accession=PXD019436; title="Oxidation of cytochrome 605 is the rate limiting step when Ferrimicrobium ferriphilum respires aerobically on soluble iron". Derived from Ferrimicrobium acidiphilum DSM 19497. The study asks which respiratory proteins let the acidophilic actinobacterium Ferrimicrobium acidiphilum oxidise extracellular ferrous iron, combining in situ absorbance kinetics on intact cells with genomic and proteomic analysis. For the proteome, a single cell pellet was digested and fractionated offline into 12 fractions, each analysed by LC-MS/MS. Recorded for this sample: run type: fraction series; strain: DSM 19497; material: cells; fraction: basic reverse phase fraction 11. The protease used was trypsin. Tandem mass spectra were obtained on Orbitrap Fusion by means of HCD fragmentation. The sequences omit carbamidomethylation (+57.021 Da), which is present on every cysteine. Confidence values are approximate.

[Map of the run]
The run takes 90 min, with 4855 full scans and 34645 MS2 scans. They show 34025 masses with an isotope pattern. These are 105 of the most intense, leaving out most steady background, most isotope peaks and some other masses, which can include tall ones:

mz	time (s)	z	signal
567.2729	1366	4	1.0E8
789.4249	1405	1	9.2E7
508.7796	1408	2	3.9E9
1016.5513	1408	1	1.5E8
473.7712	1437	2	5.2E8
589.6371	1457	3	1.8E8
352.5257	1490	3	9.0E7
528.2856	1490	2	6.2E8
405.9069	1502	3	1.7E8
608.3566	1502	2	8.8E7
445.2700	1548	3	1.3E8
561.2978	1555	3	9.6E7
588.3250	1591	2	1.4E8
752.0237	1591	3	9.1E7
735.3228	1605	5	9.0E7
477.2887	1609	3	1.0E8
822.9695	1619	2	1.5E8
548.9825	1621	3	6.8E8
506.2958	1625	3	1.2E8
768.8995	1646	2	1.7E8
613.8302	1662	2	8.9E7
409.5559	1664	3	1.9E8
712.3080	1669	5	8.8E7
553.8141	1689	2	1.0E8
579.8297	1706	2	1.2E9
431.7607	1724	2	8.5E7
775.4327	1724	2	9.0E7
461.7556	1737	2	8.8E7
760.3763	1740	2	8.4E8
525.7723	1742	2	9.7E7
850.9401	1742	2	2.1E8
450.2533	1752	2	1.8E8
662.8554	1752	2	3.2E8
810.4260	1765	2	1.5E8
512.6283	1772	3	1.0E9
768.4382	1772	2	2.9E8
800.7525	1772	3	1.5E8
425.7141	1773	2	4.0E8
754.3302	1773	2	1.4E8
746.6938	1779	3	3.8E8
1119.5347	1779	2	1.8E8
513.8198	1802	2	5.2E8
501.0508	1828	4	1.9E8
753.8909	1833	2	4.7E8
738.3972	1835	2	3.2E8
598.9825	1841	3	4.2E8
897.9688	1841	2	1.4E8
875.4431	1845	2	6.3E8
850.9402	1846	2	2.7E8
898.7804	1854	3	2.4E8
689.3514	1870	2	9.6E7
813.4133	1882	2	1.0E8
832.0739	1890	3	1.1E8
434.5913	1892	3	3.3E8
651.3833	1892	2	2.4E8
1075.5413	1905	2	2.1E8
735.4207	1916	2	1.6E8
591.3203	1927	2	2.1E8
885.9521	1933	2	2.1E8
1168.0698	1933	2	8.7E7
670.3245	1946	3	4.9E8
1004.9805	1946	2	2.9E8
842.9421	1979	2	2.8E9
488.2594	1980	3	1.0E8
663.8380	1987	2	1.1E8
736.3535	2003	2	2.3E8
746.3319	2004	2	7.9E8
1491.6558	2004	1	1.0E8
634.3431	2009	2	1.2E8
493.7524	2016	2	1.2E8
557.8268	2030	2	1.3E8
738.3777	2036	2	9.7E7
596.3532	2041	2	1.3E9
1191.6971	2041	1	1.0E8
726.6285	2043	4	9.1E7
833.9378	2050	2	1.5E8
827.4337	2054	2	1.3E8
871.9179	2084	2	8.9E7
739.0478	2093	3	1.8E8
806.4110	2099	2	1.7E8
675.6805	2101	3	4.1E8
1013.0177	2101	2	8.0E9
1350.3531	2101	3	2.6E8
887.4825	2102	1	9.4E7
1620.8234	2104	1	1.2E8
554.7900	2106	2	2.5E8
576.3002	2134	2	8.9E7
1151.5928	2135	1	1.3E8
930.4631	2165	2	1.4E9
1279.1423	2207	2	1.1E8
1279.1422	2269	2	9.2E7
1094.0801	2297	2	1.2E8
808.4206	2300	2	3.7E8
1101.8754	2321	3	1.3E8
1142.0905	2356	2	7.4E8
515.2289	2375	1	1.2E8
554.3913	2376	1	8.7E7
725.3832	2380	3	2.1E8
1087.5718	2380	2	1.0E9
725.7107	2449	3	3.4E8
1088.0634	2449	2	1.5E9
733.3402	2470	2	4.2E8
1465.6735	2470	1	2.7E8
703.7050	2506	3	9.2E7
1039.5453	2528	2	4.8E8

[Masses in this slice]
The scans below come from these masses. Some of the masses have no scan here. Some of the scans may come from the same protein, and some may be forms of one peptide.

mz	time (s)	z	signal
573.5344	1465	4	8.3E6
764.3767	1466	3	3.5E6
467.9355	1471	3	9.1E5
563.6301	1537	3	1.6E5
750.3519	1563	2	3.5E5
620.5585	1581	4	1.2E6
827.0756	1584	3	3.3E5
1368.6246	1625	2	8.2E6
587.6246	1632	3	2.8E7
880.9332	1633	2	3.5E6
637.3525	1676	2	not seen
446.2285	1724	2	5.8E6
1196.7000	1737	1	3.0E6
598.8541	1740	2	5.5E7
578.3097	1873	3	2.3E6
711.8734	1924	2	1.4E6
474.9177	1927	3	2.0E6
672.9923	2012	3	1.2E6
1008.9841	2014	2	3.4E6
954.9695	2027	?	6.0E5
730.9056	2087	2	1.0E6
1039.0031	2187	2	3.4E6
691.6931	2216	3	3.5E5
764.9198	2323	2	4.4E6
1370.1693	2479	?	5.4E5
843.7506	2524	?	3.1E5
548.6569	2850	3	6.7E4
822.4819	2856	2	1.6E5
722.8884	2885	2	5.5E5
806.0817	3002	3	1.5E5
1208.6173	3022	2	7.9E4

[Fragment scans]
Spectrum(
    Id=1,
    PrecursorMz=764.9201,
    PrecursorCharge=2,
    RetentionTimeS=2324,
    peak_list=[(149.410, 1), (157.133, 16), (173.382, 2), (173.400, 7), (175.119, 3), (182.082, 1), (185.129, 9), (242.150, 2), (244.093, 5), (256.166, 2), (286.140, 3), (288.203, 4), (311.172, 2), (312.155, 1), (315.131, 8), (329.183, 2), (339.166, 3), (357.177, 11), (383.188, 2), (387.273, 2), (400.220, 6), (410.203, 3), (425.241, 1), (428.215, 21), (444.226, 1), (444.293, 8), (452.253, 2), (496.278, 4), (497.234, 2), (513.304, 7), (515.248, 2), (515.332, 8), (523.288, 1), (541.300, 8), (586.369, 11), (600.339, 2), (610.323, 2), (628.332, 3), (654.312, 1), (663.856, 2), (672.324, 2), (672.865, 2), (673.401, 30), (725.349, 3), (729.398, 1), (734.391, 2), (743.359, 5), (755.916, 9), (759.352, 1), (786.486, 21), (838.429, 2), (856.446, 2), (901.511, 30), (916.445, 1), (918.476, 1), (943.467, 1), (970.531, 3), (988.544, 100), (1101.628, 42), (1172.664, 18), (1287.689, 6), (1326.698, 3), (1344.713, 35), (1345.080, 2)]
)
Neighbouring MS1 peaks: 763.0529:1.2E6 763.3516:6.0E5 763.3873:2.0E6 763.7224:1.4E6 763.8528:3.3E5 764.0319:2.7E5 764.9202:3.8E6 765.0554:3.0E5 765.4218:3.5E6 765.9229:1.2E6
Putative peptide: AIGDALSDLSAAGVIR
Probability correct: 99%
Assignments: 157.133 a2, 175.119 y1, 185.129 b2, 242.150 b3, 244.093 int. GDA, 286.140 int. IGD, 288.203 y2, 329.183 a4, 339.166 b4-H2O, 357.177 b4, 387.273 y3, 400.220 a5, 410.203 b5-H2O, 428.215 b5, 444.293 y4, 513.304 a6, 515.332 y5, 523.288 b6-H2O, 541.300 b6, 586.369 y6, 600.339 a7, 610.323 b7-H2O, 628.332 b7, 663.856 y14-H2O(2+), 672.865 y14(2+), 673.401 y7, 725.349 b8-H2O, 729.398 y15(2+), 743.359 b8, 755.916 p-H2O(2+), 786.486 y8, 838.429 b9-H2O, 856.446 b9, 901.511 y9, 943.467 b10, 970.531 y10-H2O, 988.544 y10, 1101.628 y11, 1172.664 y12, 1287.689 y13, 1326.698 y14-H2O, 1344.713 y14

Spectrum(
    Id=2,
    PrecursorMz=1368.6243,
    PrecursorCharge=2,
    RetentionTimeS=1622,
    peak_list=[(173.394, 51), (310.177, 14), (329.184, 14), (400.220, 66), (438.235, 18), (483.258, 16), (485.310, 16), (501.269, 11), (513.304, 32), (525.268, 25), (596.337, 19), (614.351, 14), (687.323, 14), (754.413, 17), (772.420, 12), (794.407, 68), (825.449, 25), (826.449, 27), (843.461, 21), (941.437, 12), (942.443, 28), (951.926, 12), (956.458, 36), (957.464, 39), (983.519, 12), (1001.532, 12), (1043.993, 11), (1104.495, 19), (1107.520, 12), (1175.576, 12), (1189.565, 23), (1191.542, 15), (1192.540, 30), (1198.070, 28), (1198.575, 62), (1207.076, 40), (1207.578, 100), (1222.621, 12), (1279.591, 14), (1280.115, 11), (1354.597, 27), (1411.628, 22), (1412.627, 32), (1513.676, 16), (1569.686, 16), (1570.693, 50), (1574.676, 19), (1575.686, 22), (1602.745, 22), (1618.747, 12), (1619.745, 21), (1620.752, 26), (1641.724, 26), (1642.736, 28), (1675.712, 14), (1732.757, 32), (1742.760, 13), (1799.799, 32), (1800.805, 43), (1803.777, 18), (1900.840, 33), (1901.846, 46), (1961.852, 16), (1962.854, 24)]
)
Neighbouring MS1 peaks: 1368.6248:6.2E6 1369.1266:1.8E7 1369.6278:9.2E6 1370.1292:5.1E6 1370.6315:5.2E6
Putative peptide: none found

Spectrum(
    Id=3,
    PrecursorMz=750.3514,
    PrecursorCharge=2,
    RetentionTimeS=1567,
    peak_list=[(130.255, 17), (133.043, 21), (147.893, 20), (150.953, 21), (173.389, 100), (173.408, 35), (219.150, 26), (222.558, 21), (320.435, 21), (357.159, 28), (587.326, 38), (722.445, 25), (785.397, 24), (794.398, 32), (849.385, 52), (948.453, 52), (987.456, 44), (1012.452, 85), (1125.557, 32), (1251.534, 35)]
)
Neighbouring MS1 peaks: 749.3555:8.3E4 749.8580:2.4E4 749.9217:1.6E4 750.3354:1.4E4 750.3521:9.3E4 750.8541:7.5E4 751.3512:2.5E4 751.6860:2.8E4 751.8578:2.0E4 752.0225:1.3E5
Putative peptide: ITCLYM[+15.9949]DANGAVR
Probability correct: 90%
Assignments: 133.043 imm. C(cam), 357.159 b3-H2O, 587.326 y6, 849.385 y8, 948.453 y9-CH4SO, 1012.452 y9, 1125.557 y10

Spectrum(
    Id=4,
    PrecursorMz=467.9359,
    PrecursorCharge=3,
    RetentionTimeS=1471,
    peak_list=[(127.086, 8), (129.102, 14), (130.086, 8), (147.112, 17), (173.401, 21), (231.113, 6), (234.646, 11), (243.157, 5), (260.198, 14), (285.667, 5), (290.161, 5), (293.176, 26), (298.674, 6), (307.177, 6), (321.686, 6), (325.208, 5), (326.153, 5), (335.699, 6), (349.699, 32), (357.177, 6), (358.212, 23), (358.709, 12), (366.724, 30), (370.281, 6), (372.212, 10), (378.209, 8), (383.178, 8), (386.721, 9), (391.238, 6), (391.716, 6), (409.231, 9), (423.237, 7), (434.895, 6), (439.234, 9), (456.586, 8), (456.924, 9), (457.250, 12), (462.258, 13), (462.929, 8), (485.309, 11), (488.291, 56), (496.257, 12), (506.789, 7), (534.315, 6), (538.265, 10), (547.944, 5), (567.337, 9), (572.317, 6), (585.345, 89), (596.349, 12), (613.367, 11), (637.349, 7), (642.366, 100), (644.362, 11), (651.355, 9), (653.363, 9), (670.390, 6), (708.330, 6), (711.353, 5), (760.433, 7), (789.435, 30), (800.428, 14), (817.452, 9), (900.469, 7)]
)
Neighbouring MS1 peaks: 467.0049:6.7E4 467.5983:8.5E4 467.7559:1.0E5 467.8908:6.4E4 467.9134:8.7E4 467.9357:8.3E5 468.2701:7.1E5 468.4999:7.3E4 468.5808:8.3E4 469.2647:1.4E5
Putative peptide: KKLDQFGPPMIK
Probability correct: 99%
Assignments: 129.102 b2(2+), 130.086 y1-NH3, 147.112 y1, 234.646 b4-NH3(2+), 243.157 b4(2+), 260.198 y2, 293.176 y5(2+), 298.674 b5-NH3(2+), 321.686 y6(2+), 326.153 int. PPM, 357.177 int. LDQ, 370.281 b3, 372.212 b6-NH3(2+), 383.178 int. GPPM, 391.238 y3, 409.231 b7(2+), 439.234 int. PPMI, 462.258 p-NH3(3+), 485.309 b4, 488.291 y4, 585.345 y5, 596.349 b5-NH3, 613.367 b5, 637.349 y11(2+), 642.366 y6, 760.433 b6, 789.435 y7, 800.428 b7-NH3, 817.452 b7, 900.469 y8-NH3

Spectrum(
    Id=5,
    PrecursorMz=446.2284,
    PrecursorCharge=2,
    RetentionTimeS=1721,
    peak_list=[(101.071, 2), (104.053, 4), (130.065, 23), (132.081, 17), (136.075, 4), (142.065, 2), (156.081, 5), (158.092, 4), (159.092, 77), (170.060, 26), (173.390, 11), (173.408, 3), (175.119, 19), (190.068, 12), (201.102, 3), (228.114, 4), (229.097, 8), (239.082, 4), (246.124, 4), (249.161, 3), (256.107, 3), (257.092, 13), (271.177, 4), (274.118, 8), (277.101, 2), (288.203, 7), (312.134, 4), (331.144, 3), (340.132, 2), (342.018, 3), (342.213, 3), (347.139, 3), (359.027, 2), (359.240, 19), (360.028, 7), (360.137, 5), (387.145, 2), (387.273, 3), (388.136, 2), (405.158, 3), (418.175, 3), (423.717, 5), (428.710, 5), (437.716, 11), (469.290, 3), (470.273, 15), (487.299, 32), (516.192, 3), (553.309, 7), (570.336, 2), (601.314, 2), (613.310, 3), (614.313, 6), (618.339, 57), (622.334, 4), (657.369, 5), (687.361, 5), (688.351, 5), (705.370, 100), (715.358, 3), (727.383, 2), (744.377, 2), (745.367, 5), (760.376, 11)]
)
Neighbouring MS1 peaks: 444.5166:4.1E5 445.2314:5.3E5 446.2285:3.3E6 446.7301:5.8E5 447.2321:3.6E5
Putative peptide: WSMQALR
Probability correct: 99%
Assignments: 101.071 imm. Q, 104.053 imm. M, 158.092 y1-NH3, 159.092 imm. W, 175.119 y1, 246.124 a2, 256.107 b2-H2O, 271.177 y2-NH3, 274.118 b2, 288.203 y2, 331.144 int. MQA, 342.213 y3-NH3, 347.139 int. SMQ, 359.240 y3, 387.145 b3-H2O, 405.158 b3, 418.175 int. SMQA, 437.716 p-NH3(2+), 469.290 y4-H2O, 470.273 y4-NH3, 487.299 y4, 516.192 b4-NH3, 601.314 y5-NH3, 618.339 y5, 687.361 y6-H2O, 688.351 y6-NH3, 705.370 y6

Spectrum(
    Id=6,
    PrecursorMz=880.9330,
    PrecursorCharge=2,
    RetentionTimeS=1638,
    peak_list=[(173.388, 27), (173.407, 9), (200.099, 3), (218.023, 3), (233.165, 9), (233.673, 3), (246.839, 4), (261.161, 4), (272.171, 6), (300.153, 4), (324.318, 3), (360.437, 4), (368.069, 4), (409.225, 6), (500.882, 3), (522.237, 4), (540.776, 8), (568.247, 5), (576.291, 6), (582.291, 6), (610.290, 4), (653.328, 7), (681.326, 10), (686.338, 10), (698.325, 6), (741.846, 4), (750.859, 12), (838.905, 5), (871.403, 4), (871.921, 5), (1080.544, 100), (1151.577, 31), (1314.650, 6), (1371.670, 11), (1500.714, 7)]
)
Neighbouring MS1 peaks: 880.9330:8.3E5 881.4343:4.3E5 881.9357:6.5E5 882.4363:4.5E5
Putative peptide: FIEGYAPATLSSDHPR
Probability correct: 99%
Assignments: 233.165 a2, 261.161 b2, 272.171 y2, 540.776 y10(2+), 576.291 y11(2+), 582.291 a5, 610.290 b5, 653.328 a6, 681.326 b6, 686.338 y13(2+), 698.325 y6, 741.846 y14-H2O(2+), 750.859 y14(2+), 871.921 p-H2O(2+), 1080.544 y10, 1151.577 y11, 1314.650 y12, 1371.670 y13, 1500.714 y14

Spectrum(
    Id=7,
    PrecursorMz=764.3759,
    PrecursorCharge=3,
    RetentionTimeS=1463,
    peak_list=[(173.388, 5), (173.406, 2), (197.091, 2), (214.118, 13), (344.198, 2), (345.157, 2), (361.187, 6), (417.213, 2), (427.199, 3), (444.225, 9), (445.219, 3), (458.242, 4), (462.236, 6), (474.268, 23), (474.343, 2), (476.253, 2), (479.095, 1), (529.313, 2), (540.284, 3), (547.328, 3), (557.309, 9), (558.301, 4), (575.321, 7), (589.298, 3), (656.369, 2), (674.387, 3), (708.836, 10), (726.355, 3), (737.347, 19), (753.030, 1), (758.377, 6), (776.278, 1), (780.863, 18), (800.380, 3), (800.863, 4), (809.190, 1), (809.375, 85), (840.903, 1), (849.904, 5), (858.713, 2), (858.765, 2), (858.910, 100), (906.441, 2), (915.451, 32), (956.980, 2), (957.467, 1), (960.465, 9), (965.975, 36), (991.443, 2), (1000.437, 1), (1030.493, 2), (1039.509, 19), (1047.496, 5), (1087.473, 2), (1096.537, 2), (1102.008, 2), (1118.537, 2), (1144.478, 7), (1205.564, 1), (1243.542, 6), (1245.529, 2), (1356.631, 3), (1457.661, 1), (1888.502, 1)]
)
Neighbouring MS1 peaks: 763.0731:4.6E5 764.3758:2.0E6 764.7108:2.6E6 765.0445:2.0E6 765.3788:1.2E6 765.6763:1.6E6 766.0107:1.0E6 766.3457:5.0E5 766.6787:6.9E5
Putative peptide: VNFTIVGSGPNSASPHHDPTTR
Probability correct: 99%
Assignments: 197.091 b2-NH3, 214.118 b2, 361.187 b3, 444.225 b4-H2O, 462.236 b4, 474.268 y4, 476.253 int. NFTI, 547.328 a5, 557.309 b5-H2O, 575.321 b5, 589.298 y5, 674.387 b6, 708.836 y13(2+), 726.355 y6, 737.347 y14(2+), 758.377 p-H2O(3+), 780.863 y15(2+), 800.863 y16-NH3(2+), 809.375 y16(2+), 849.904 y17-H2O(2+), 858.910 y17(2+), 906.441 y18-H2O(2+), 915.451 y18(2+), 957.467 y19-NH3(2+), 960.465 y8, 965.975 y19(2+), 1039.509 y20(2+), 1047.496 y9, 1096.537 y21(2+), 1118.537 y10, 1205.564 y11

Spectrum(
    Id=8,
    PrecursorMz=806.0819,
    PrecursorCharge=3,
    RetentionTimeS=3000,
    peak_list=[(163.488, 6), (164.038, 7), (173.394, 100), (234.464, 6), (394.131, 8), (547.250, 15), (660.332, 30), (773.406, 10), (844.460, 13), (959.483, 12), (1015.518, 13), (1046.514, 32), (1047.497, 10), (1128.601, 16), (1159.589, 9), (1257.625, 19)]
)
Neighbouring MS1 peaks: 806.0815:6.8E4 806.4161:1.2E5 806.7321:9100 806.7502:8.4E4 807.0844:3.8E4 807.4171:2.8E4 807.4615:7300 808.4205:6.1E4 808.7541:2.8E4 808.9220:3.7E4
Putative peptide: LDQILM[+15.9949]GDLLEISDALIQDER
Probability correct: 90%
Assignments: 547.250 y4, 660.332 y5, 773.406 y6, 844.460 y7, 959.483 y8, 1015.518 b9, 1046.514 y9, 1128.601 b10, 1159.589 y10, 1257.625 b11

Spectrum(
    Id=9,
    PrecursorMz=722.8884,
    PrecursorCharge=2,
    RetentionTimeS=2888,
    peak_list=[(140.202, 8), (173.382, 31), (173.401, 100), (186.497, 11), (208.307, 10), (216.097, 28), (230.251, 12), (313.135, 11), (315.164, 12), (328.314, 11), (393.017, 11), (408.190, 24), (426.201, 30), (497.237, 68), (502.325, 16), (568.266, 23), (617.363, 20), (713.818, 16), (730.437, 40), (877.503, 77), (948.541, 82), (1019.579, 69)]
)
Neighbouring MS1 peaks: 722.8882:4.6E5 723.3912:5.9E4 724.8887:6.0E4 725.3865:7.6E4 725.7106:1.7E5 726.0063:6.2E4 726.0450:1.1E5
Putative peptide: [-17.0265]-QVSQAAFLDLLEK
Probability correct: 90%
Assignments: 216.097 int. SQ, 315.164 int. VSQ, 408.190 b4-H2O, 426.201 b4, 497.237 b5, 502.325 y4, 730.437 y6, 877.503 y7, 948.541 y8, 1019.579 y9

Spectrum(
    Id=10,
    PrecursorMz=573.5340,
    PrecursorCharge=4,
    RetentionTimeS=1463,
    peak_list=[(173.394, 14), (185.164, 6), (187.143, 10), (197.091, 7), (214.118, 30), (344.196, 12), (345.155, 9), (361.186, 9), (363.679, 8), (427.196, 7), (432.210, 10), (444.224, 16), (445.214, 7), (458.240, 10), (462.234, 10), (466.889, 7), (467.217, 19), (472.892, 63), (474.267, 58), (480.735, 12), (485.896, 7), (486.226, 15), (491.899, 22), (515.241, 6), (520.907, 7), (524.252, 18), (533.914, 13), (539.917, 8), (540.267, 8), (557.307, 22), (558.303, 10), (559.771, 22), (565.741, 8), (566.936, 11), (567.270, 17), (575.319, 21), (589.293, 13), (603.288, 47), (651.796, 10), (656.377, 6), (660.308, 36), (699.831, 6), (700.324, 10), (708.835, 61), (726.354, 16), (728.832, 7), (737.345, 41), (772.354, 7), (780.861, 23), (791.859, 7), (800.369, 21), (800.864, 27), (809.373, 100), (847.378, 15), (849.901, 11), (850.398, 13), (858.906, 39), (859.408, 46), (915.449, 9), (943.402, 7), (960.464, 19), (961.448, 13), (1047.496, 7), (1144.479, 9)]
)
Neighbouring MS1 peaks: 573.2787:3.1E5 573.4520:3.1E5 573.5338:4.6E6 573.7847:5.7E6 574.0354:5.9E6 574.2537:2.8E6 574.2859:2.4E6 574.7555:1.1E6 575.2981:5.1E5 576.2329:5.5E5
The same neutral mass as scan 7, in a different charge state and at about the same time. Recurring here: scan 7's y8, y9, y13(2+), y14(2+), y15(2+), y16(2+), y17(2+) and y18(2+).
Putative peptide: VNFTIVGSGPNSASPHHDPTTR
Probability correct: 99%
Assignments: 197.091 b2-NH3, 214.118 b2, 361.186 b3, 363.679 y6(2+), 432.210 y7(2+), 444.224 b4-H2O, 462.234 b4, 472.892 y13(3+), 474.267 y4, 480.735 y8(2+), 491.899 y14(3+), 520.907 y15(3+), 524.252 y9(2+), 539.917 y16(3+), 557.307 b5-H2O, 559.771 y10(2+), 575.319 b5, 589.293 y5, 603.288 y11(2+), 651.796 y12-NH3(2+), 656.377 b6-H2O, 660.308 y12(2+), 699.831 y13-H2O(2+), 700.324 y13-NH3(2+), 708.835 y13(2+), 726.354 y6, 728.832 y14-NH3(2+), 737.345 y14(2+), 772.354 y15-NH3(2+), 780.861 y15(2+), 800.369 y16-H2O(2+), 800.864 y16-NH3(2+), 809.373 y16(2+), 849.901 y17-H2O(2+), 850.398 y17-NH3(2+), 858.906 y17(2+), 859.408 y17(2+)+i, 915.449 y18(2+), 960.464 y8, 1047.496 y9

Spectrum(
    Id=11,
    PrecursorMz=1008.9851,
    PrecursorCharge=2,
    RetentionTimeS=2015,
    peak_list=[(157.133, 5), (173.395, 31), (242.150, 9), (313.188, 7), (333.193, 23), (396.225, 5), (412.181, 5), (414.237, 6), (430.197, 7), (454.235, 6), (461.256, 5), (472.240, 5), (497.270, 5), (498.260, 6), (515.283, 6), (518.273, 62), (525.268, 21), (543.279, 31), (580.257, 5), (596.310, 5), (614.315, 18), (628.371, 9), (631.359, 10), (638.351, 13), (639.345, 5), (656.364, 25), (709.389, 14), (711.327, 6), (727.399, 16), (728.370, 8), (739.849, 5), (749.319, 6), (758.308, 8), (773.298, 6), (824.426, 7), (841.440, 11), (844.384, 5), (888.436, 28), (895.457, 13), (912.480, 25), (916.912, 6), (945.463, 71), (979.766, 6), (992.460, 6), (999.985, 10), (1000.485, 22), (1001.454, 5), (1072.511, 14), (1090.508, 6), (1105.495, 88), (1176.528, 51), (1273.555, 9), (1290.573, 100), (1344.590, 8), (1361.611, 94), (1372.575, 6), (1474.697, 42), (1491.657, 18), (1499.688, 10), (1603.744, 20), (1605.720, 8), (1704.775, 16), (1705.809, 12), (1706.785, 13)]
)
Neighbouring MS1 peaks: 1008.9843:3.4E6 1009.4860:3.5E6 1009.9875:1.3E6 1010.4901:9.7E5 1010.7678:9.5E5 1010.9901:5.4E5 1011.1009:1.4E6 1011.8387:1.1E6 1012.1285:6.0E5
Putative peptide: AIGATELANACGPCIGQWK
Probability correct: 99%
Assignments: 157.133 a2, 242.150 b3, 313.188 b4, 333.193 y2, 396.225 b5-H2O, 414.237 b5, 461.256 y3, 515.283 a6, 518.273 y4, 525.268 b6-H2O, 543.279 b6, 580.257 y10-NH3(2+), 628.371 a7, 631.359 y5, 638.351 b7-H2O, 656.364 b7, 709.389 b8-H2O, 727.399 b8, 824.426 b9-NH3, 841.440 b9, 844.384 y15-NH3(2+), 888.436 y7, 895.457 b10-NH3, 912.480 b10, 916.912 y17(2+), 945.463 y8, 999.985 p-H2O(2+), 1000.485 p-NH3(2+), 1072.511 b11, 1105.495 y9, 1176.528 y10, 1273.555 y11-NH3, 1290.573 y11, 1344.590 y12-NH3, 1361.611 y12, 1474.697 y13, 1499.688 b15, 1603.744 y14, 1704.775 y15

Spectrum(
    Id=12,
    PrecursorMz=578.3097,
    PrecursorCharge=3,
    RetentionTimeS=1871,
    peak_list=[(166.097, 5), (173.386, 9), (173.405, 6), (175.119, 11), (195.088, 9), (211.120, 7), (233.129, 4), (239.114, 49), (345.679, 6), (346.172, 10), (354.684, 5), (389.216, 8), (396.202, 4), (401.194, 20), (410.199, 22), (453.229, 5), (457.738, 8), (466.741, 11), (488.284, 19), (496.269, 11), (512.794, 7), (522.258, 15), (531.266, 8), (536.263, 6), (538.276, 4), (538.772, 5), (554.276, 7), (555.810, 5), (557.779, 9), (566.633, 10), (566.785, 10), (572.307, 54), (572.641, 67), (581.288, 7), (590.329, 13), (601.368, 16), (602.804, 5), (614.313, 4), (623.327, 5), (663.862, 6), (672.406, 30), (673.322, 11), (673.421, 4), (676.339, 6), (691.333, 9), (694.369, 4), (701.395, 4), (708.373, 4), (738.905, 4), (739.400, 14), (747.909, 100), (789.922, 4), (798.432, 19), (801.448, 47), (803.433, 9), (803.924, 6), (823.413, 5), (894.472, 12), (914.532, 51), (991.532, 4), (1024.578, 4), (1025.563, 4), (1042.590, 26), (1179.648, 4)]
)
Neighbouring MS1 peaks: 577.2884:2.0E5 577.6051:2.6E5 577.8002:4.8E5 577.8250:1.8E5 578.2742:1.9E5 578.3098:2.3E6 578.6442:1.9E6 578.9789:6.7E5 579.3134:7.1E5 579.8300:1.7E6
Putative peptide: HTPAFHQLEALVVDR
Probability correct: 99%
Assignments: 175.119 y1, 211.120 a2, 239.114 b2, 346.172 b6(2+), 389.216 y3, 401.194 b7-H2O(2+), 410.199 b7(2+), 453.229 int. PAFH, 457.738 b8-H2O(2+), 466.741 b8(2+), 488.284 y4, 512.794 y9-H2O(2+), 522.258 b9-H2O(2+), 531.266 b9(2+), 536.263 b5-H2O, 554.276 b5, 557.779 b10-H2O(2+), 566.785 b10(2+), 572.307 p-H2O(3+), 572.641 p-H2O(3+)+i, 581.288 int. PAFHQ, 590.329 y10(2+), 601.368 y5, 614.313 b11-H2O(2+), 623.327 b11(2+), 663.862 y11(2+), 672.406 y6, 673.322 b6-H2O, 691.333 b6, 694.369 int. PAFHQL, 738.905 y13-H2O(2+), 739.400 y13-NH3(2+), 747.909 y13(2+), 789.922 y14-NH3(2+), 798.432 y14(2+), 801.448 y7, 914.532 y8, 1024.578 y9-H2O, 1025.563 y9-NH3, 1042.590 y9, 1179.648 y10

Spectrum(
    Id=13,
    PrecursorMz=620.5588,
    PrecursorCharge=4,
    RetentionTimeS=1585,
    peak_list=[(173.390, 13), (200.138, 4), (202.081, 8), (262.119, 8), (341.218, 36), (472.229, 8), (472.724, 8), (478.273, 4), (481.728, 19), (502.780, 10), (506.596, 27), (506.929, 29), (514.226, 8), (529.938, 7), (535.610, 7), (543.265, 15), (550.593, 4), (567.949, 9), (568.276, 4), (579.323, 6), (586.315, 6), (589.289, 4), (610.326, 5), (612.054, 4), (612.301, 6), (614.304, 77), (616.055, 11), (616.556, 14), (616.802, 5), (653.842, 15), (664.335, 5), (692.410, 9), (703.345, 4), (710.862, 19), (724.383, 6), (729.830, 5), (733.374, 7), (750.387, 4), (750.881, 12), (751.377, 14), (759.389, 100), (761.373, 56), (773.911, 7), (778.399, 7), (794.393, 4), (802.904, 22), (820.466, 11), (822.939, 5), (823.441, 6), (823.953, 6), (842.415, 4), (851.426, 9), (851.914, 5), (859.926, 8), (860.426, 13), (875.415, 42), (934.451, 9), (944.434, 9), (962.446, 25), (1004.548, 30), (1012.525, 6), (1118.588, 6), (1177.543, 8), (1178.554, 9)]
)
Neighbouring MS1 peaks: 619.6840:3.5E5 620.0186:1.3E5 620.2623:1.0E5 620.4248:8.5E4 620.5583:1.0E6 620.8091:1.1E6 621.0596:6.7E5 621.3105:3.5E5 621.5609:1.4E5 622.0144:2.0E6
Putative peptide: RWEAAFNSPNSTNPSQLTHPPK
Probability correct: 99%
Assignments: 202.081 int. NS, 262.119 int. FN, 341.218 y3, 472.229 b3, 472.724 b8-H2O(2+), 478.273 y4, 481.728 b8(2+), 502.780 y9(2+), 506.596 y14(3+), 506.929 y14(3+)+i, 514.226 int. PNSTN, 535.610 y15(3+), 543.265 b4, 579.323 y5, 610.326 y11(2+), 614.304 b5, 616.055 p-H2O(4+), 653.842 y12(2+), 692.410 y6, 710.862 y13(2+), 729.830 b13-NH3(2+), 733.374 a6, 750.387 y14-H2O(2+), 750.881 y14-NH3(2+), 751.377 y14-NH3(2+)+i, 759.389 y14(2+), 761.373 b6, 794.393 y15-NH3(2+), 802.904 y15(2+), 820.466 y7, 859.926 y16(2+), 860.426 y16(2+)+i, 875.415 b7, 934.451 a8, 944.434 b8-H2O, 962.446 b8, 1004.548 y9, 1118.588 y10

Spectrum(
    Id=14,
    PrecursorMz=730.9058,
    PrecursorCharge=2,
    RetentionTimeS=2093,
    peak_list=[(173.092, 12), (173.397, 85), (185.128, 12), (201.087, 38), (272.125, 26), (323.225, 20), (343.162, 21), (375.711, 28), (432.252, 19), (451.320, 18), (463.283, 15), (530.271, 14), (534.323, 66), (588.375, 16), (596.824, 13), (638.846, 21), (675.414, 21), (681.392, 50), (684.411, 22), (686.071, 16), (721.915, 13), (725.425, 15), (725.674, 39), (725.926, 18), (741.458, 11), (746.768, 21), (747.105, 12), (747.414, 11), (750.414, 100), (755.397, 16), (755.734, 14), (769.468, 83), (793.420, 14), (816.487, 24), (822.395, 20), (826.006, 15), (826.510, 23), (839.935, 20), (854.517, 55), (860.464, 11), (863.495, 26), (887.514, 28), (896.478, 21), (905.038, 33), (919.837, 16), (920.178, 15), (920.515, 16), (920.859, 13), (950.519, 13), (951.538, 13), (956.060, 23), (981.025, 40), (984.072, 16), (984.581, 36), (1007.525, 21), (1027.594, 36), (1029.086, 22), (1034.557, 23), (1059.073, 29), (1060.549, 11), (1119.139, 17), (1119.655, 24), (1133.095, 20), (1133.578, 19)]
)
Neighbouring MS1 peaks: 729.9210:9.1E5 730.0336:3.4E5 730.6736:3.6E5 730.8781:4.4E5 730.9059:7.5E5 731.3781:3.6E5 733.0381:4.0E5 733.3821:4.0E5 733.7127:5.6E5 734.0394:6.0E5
Putative peptide: AILEM[+15.9949]AGITDVLAK
Probability correct: 90%
Assignments: 185.128 b2, 638.846 y12(2+), 741.458 y7-H2O, 816.487 y8, 887.514 y9, 1034.557 y10

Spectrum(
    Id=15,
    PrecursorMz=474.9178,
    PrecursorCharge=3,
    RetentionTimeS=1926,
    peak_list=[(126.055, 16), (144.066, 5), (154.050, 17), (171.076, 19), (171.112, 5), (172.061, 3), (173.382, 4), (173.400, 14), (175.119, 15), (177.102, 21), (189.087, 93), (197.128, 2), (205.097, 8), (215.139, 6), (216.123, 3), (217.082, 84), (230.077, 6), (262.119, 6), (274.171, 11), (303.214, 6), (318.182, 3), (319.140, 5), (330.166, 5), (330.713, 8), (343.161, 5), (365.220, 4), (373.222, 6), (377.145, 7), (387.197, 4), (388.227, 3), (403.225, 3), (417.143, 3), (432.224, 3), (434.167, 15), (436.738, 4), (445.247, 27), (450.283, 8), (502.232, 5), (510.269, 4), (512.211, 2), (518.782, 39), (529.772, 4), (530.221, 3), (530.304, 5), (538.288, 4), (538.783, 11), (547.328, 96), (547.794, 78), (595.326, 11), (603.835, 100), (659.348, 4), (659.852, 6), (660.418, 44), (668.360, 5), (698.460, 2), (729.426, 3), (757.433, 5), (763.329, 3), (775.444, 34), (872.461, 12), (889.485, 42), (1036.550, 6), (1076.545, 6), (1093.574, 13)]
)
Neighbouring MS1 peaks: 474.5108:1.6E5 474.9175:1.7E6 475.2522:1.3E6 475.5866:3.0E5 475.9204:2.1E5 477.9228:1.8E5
Putative peptide: SELGFNDLPFKR
Probability correct: 99%
Assignments: 171.112 int. LG, 175.119 y1, 177.102 int. GF-CO, 189.087 a2, 205.097 int. GF, 217.082 b2, 230.077 int. ND, 262.119 int. FN, 274.171 y4(2+), 303.214 y2, 318.182 int. LGF, 319.140 int. GFN, 330.166 b3, 330.713 y5(2+), 343.161 int. NDL, 373.222 int. PFK, 377.145 int. FND, 388.227 y6(2+), 432.224 int. LGFN, 434.167 int. GFND, 436.738 y7-NH3(2+), 445.247 y7(2+), 450.283 y3, 510.269 y8-NH3(2+), 518.782 y8(2+), 530.304 y4-NH3, 538.288 y9-H2O(2+), 538.783 y9-NH3(2+), 595.326 y10-NH3(2+), 603.835 y10(2+), 659.348 y11-H2O(2+), 659.852 y11-H2O(2+)+i, 660.418 y5, 668.360 y11(2+), 757.433 y6-H2O, 763.329 b7, 775.444 y6, 872.461 y7-NH3, 889.485 y7, 1036.550 y8, 1076.545 y9-NH3, 1093.574 y9

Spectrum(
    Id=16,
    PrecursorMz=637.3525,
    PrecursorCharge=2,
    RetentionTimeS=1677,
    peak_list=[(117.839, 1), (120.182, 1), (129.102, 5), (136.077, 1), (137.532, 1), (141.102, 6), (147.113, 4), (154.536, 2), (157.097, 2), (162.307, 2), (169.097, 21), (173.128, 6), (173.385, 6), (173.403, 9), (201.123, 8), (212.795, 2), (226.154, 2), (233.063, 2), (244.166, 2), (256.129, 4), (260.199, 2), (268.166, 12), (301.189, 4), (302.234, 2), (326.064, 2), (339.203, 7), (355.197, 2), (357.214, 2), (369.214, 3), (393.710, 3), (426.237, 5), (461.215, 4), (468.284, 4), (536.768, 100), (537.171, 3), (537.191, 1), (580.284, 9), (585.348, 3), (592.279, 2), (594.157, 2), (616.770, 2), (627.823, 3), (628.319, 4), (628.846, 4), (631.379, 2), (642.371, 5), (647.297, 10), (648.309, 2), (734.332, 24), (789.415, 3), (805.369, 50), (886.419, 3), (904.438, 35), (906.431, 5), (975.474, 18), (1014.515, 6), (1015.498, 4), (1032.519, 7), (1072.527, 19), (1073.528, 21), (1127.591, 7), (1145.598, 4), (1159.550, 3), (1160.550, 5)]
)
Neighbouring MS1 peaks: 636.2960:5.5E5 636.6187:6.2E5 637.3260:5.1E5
Relative to scan 4, the neutral mass is about 128.10 Da lighter. The peaks in common include scan 4's y1, y2, y5 and y6. Shifted by that mass: scan 4's b4 to 357.214 (b3 here).
Putative peptide: KLDQFGPPMIK
Probability correct: 90%
Assignments: 129.102 y1-H2O, 147.113 y1, 260.199 y2, 339.203 b3-H2O, 357.214 b3, 393.710 b7(2+), 585.348 y5, 628.846 p-NH3(2+), 642.371 y6, 1014.515 b9, 1015.498 y9-NH3, 1032.519 y9, 1127.591 b10, 1145.598 y10

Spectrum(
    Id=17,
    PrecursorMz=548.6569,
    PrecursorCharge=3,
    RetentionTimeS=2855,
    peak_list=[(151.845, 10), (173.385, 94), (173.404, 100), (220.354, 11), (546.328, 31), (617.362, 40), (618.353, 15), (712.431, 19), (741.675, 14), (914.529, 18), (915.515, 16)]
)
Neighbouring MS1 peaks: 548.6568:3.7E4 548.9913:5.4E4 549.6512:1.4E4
Putative peptide: FGVIVPVMALAGSLAAK
Probability correct: 90%
Assignments: 546.328 y6, 617.362 y7, 712.431 b7, 914.529 b9, 915.515 y10-NH3

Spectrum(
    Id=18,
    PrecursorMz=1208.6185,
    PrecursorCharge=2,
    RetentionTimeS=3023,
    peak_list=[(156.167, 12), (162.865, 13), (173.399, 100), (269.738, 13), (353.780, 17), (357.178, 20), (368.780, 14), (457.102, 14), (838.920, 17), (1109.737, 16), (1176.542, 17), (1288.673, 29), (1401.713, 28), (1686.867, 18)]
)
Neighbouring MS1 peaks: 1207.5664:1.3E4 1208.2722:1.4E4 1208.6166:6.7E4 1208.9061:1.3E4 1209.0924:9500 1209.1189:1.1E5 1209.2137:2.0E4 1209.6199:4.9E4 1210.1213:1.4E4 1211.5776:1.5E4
Putative peptide: LDQILM[+15.9949]GDLLEISDALIQDER
Probability correct: 60%
Assignments: 357.178 b3, 1401.713 y12, 1686.867 y15

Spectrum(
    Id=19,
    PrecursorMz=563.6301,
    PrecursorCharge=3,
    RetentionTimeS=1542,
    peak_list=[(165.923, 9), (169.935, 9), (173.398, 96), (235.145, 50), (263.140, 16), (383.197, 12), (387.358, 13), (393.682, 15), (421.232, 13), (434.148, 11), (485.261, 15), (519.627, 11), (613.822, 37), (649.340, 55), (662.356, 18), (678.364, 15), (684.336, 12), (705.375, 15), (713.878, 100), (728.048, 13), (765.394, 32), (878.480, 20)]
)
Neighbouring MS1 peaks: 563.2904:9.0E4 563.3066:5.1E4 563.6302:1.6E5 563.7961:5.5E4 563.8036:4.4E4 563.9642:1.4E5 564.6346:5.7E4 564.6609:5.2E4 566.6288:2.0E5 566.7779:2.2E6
Putative peptide: YVAGPSHVLPTYGTAR
Probability correct: 90%
Assignments: 235.145 a2, 263.140 b2, 383.197 y7(2+), 678.364 y13(2+), 705.375 y14-NH3(2+), 713.878 y14(2+), 765.394 y7, 878.480 y8

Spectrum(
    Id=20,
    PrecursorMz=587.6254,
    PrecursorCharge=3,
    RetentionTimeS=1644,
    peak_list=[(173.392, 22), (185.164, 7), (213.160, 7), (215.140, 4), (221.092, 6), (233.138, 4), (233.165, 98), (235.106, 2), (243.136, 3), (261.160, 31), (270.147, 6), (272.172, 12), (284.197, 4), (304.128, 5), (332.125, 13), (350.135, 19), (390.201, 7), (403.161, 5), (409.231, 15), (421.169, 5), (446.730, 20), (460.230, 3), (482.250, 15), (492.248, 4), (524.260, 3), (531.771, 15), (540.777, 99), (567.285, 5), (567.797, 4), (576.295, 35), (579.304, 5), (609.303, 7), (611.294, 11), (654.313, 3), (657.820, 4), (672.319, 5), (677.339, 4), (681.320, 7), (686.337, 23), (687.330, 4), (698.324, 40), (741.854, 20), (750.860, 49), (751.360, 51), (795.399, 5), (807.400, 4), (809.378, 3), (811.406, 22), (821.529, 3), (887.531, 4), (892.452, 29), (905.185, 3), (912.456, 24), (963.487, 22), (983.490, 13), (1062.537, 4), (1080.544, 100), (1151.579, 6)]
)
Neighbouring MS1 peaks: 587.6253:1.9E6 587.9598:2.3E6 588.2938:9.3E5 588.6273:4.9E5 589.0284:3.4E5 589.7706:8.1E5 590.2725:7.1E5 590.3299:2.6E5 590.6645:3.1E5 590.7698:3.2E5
Same neutral mass as scan 6, at another charge and at about the same time. The peaks in common include scan 6's y2, y6, y10, y10(2+), y11, y11(2+), y13(2+) and y14(2+).
Putative peptide: FIEGYAPATLSSDHPR
Probability correct: 99%
Assignments: 215.140 int. TL, 221.092 int. GY, 233.165 a2, 243.136 int. IE, 261.160 b2, 270.147 int. PAT, 272.172 y2, 332.125 int. EGY-H2O, 350.135 int. EGY, 390.201 b3, 409.231 y3, 421.169 int. EGYA, 492.248 y9(2+), 524.260 y4, 531.771 y10-H2O(2+), 540.777 y10(2+), 567.285 y11-H2O(2+), 576.295 y11(2+), 611.294 y5, 657.820 y12(2+), 677.339 y13-H2O(2+), 681.320 b6, 686.337 y13(2+), 698.324 y6, 741.854 y14-H2O(2+), 750.860 y14(2+), 751.360 y14(2+)+i, 807.400 y15(2+), 811.406 y7, 912.456 y8, 983.490 y9, 1062.537 y10-H2O, 1080.544 y10, 1151.579 y11
Looks chimeric with: VIAPSVGGGFGSK, 2+, precursor 588.32. Ions: 213.160 b2, 284.197 b3, 609.303 y7, 795.399 y9, 892.452 y10, 963.487 y11

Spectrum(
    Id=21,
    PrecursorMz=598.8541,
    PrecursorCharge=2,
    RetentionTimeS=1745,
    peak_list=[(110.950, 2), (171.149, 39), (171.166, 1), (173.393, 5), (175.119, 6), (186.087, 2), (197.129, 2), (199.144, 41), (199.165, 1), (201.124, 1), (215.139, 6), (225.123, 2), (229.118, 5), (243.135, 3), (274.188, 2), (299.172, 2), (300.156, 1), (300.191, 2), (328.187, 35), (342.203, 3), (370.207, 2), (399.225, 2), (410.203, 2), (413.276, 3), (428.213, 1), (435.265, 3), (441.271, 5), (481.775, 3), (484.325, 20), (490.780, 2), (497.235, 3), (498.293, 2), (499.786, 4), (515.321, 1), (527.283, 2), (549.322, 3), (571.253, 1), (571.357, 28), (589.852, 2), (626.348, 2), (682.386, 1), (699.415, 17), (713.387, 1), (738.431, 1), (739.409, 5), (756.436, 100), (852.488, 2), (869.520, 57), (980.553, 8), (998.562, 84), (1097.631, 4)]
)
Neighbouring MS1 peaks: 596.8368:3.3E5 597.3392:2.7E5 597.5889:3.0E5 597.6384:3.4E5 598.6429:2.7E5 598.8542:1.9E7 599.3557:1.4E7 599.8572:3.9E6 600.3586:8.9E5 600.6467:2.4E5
Putative peptide: VVELGQSPLVR
Probability correct: 99%
Assignments: 171.149 a2, 175.119 y1, 186.087 int. GQ, 199.144 b2, 201.124 int. VE-CO, 215.139 int. EL-CO, 225.123 int. EL-H2O, 229.118 int. VE, 243.135 int. EL, 274.188 y2, 299.172 int. LGQ, 300.156 int. ELG, 300.191 a3, 328.187 b3, 342.203 int. VEL, 370.207 y7-NH3(2+), 399.225 int. VELG, 413.276 a4, 428.213 int. ELGQ, 435.265 y8(2+), 441.271 b4, 484.325 y4, 490.780 y9-H2O(2+), 498.293 b5, 499.786 y9(2+), 549.322 y10(2+), 571.357 y5, 589.852 p-H2O(2+), 626.348 b6, 682.386 y6-NH3, 699.415 y6, 713.387 b7, 738.431 y7-H2O, 739.409 y7-NH3, 756.436 y7, 852.488 y8-NH3, 869.520 y8, 980.553 y9-H2O, 998.562 y9, 1097.631 y10

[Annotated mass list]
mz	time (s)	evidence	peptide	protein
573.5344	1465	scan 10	VNFTIVGSGPNSASPHHDPTTR	Putative peptidase (A0A0D8FXW7)
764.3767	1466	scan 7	VNFTIVGSGPNSASPHHDPTTR	Putative peptidase (A0A0D8FXW7)
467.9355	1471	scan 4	KKLDQFGPPMIK	tcrX
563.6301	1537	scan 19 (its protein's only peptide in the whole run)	YVAGPSHVLPTYGTAR	hisD (rests on one peptide)
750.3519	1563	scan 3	ITCLYM[+15.9949]DANGAVR	Putative peptidase (A0A0D8FXW7)
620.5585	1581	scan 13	RWEAAFNSPNSTNPSQLTHPPK	Uncharacterized protein (A0A0D8FRA9)
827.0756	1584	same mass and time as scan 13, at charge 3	RWEAAFNSPNSTNPSQLTHPPK	Uncharacterized protein (A0A0D8FRA9)
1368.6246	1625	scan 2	not assigned	-
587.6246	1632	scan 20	FIEGYAPATLSSDHPR	ddc
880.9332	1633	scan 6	FIEGYAPATLSSDHPR	ddc
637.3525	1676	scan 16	KLDQFGPPMIK	tcrX
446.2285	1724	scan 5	WSMQALR	ddc
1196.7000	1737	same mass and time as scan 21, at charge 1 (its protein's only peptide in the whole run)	VVELGQSPLVR	Outer membrane protein assembly factor BamB (A0A0D8FPZ5) (rests on one peptide)
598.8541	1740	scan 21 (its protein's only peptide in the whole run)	VVELGQSPLVR	Outer membrane protein assembly factor BamB (A0A0D8FPZ5) (rests on one peptide)
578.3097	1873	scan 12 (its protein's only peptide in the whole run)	HTPAFHQLEALVVDR	pheS (rests on one peptide)
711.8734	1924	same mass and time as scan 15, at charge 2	SELGFNDLPFKR	valS
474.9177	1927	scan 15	SELGFNDLPFKR	valS
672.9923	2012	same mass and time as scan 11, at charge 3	AIGATELANACGPCIGQWK	acoA3
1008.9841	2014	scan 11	AIGATELANACGPCIGQWK	acoA3
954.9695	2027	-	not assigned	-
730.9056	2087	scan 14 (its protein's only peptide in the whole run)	AILEM[+15.9949]AGITDVLAK	rpsE (rests on one peptide)
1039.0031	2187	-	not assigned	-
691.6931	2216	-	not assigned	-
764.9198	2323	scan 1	AIGDALSDLSAAGVIR	valS
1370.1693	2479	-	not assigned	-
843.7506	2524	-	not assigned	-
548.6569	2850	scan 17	FGVIVPVMALAGSLAAK	kdpA2
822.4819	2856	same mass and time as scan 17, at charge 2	FGVIVPVMALAGSLAAK	kdpA2
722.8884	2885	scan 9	[-17.0265]-QVSQAAFLDLLEK	valS
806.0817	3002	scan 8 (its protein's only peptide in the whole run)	LDQILM[+15.9949]GDLLEISDALIQDER	prfA (rests on one peptide)
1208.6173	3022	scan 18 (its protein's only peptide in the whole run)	LDQILM[+15.9949]GDLLEISDALIQDER (uncertain)	prfA, if the peptide is right (rests on one peptide)

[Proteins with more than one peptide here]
- Scans 1, 9 and 15: 3 peptides of Valine--tRNA ligase (valS, A0A0D8FVX9). These scans cover residues 170-182, 553-564 and 838-853 of its 873 residues.
- Scans 3, 7 and 10: 2 peptides of Putative peptidase (FEAC_01050, A0A0D8FXW7). These scans cover residues 52-64 and 196-217 of its 374 residues.
- Scans 4 and 16: 2 peptides of Putative transcriptional regulatory protein TcrX (tcrX, A0A0D8FY53). These scans cover residues 212-223 of its 240 residues.
- Scans 5, 6 and 20: 2 peptides of L-2,4-diaminobutyrate decarboxylase (ddc, A0A0D8FQK6). These scans cover residues 61-76 and 407-413 of its 458 residues.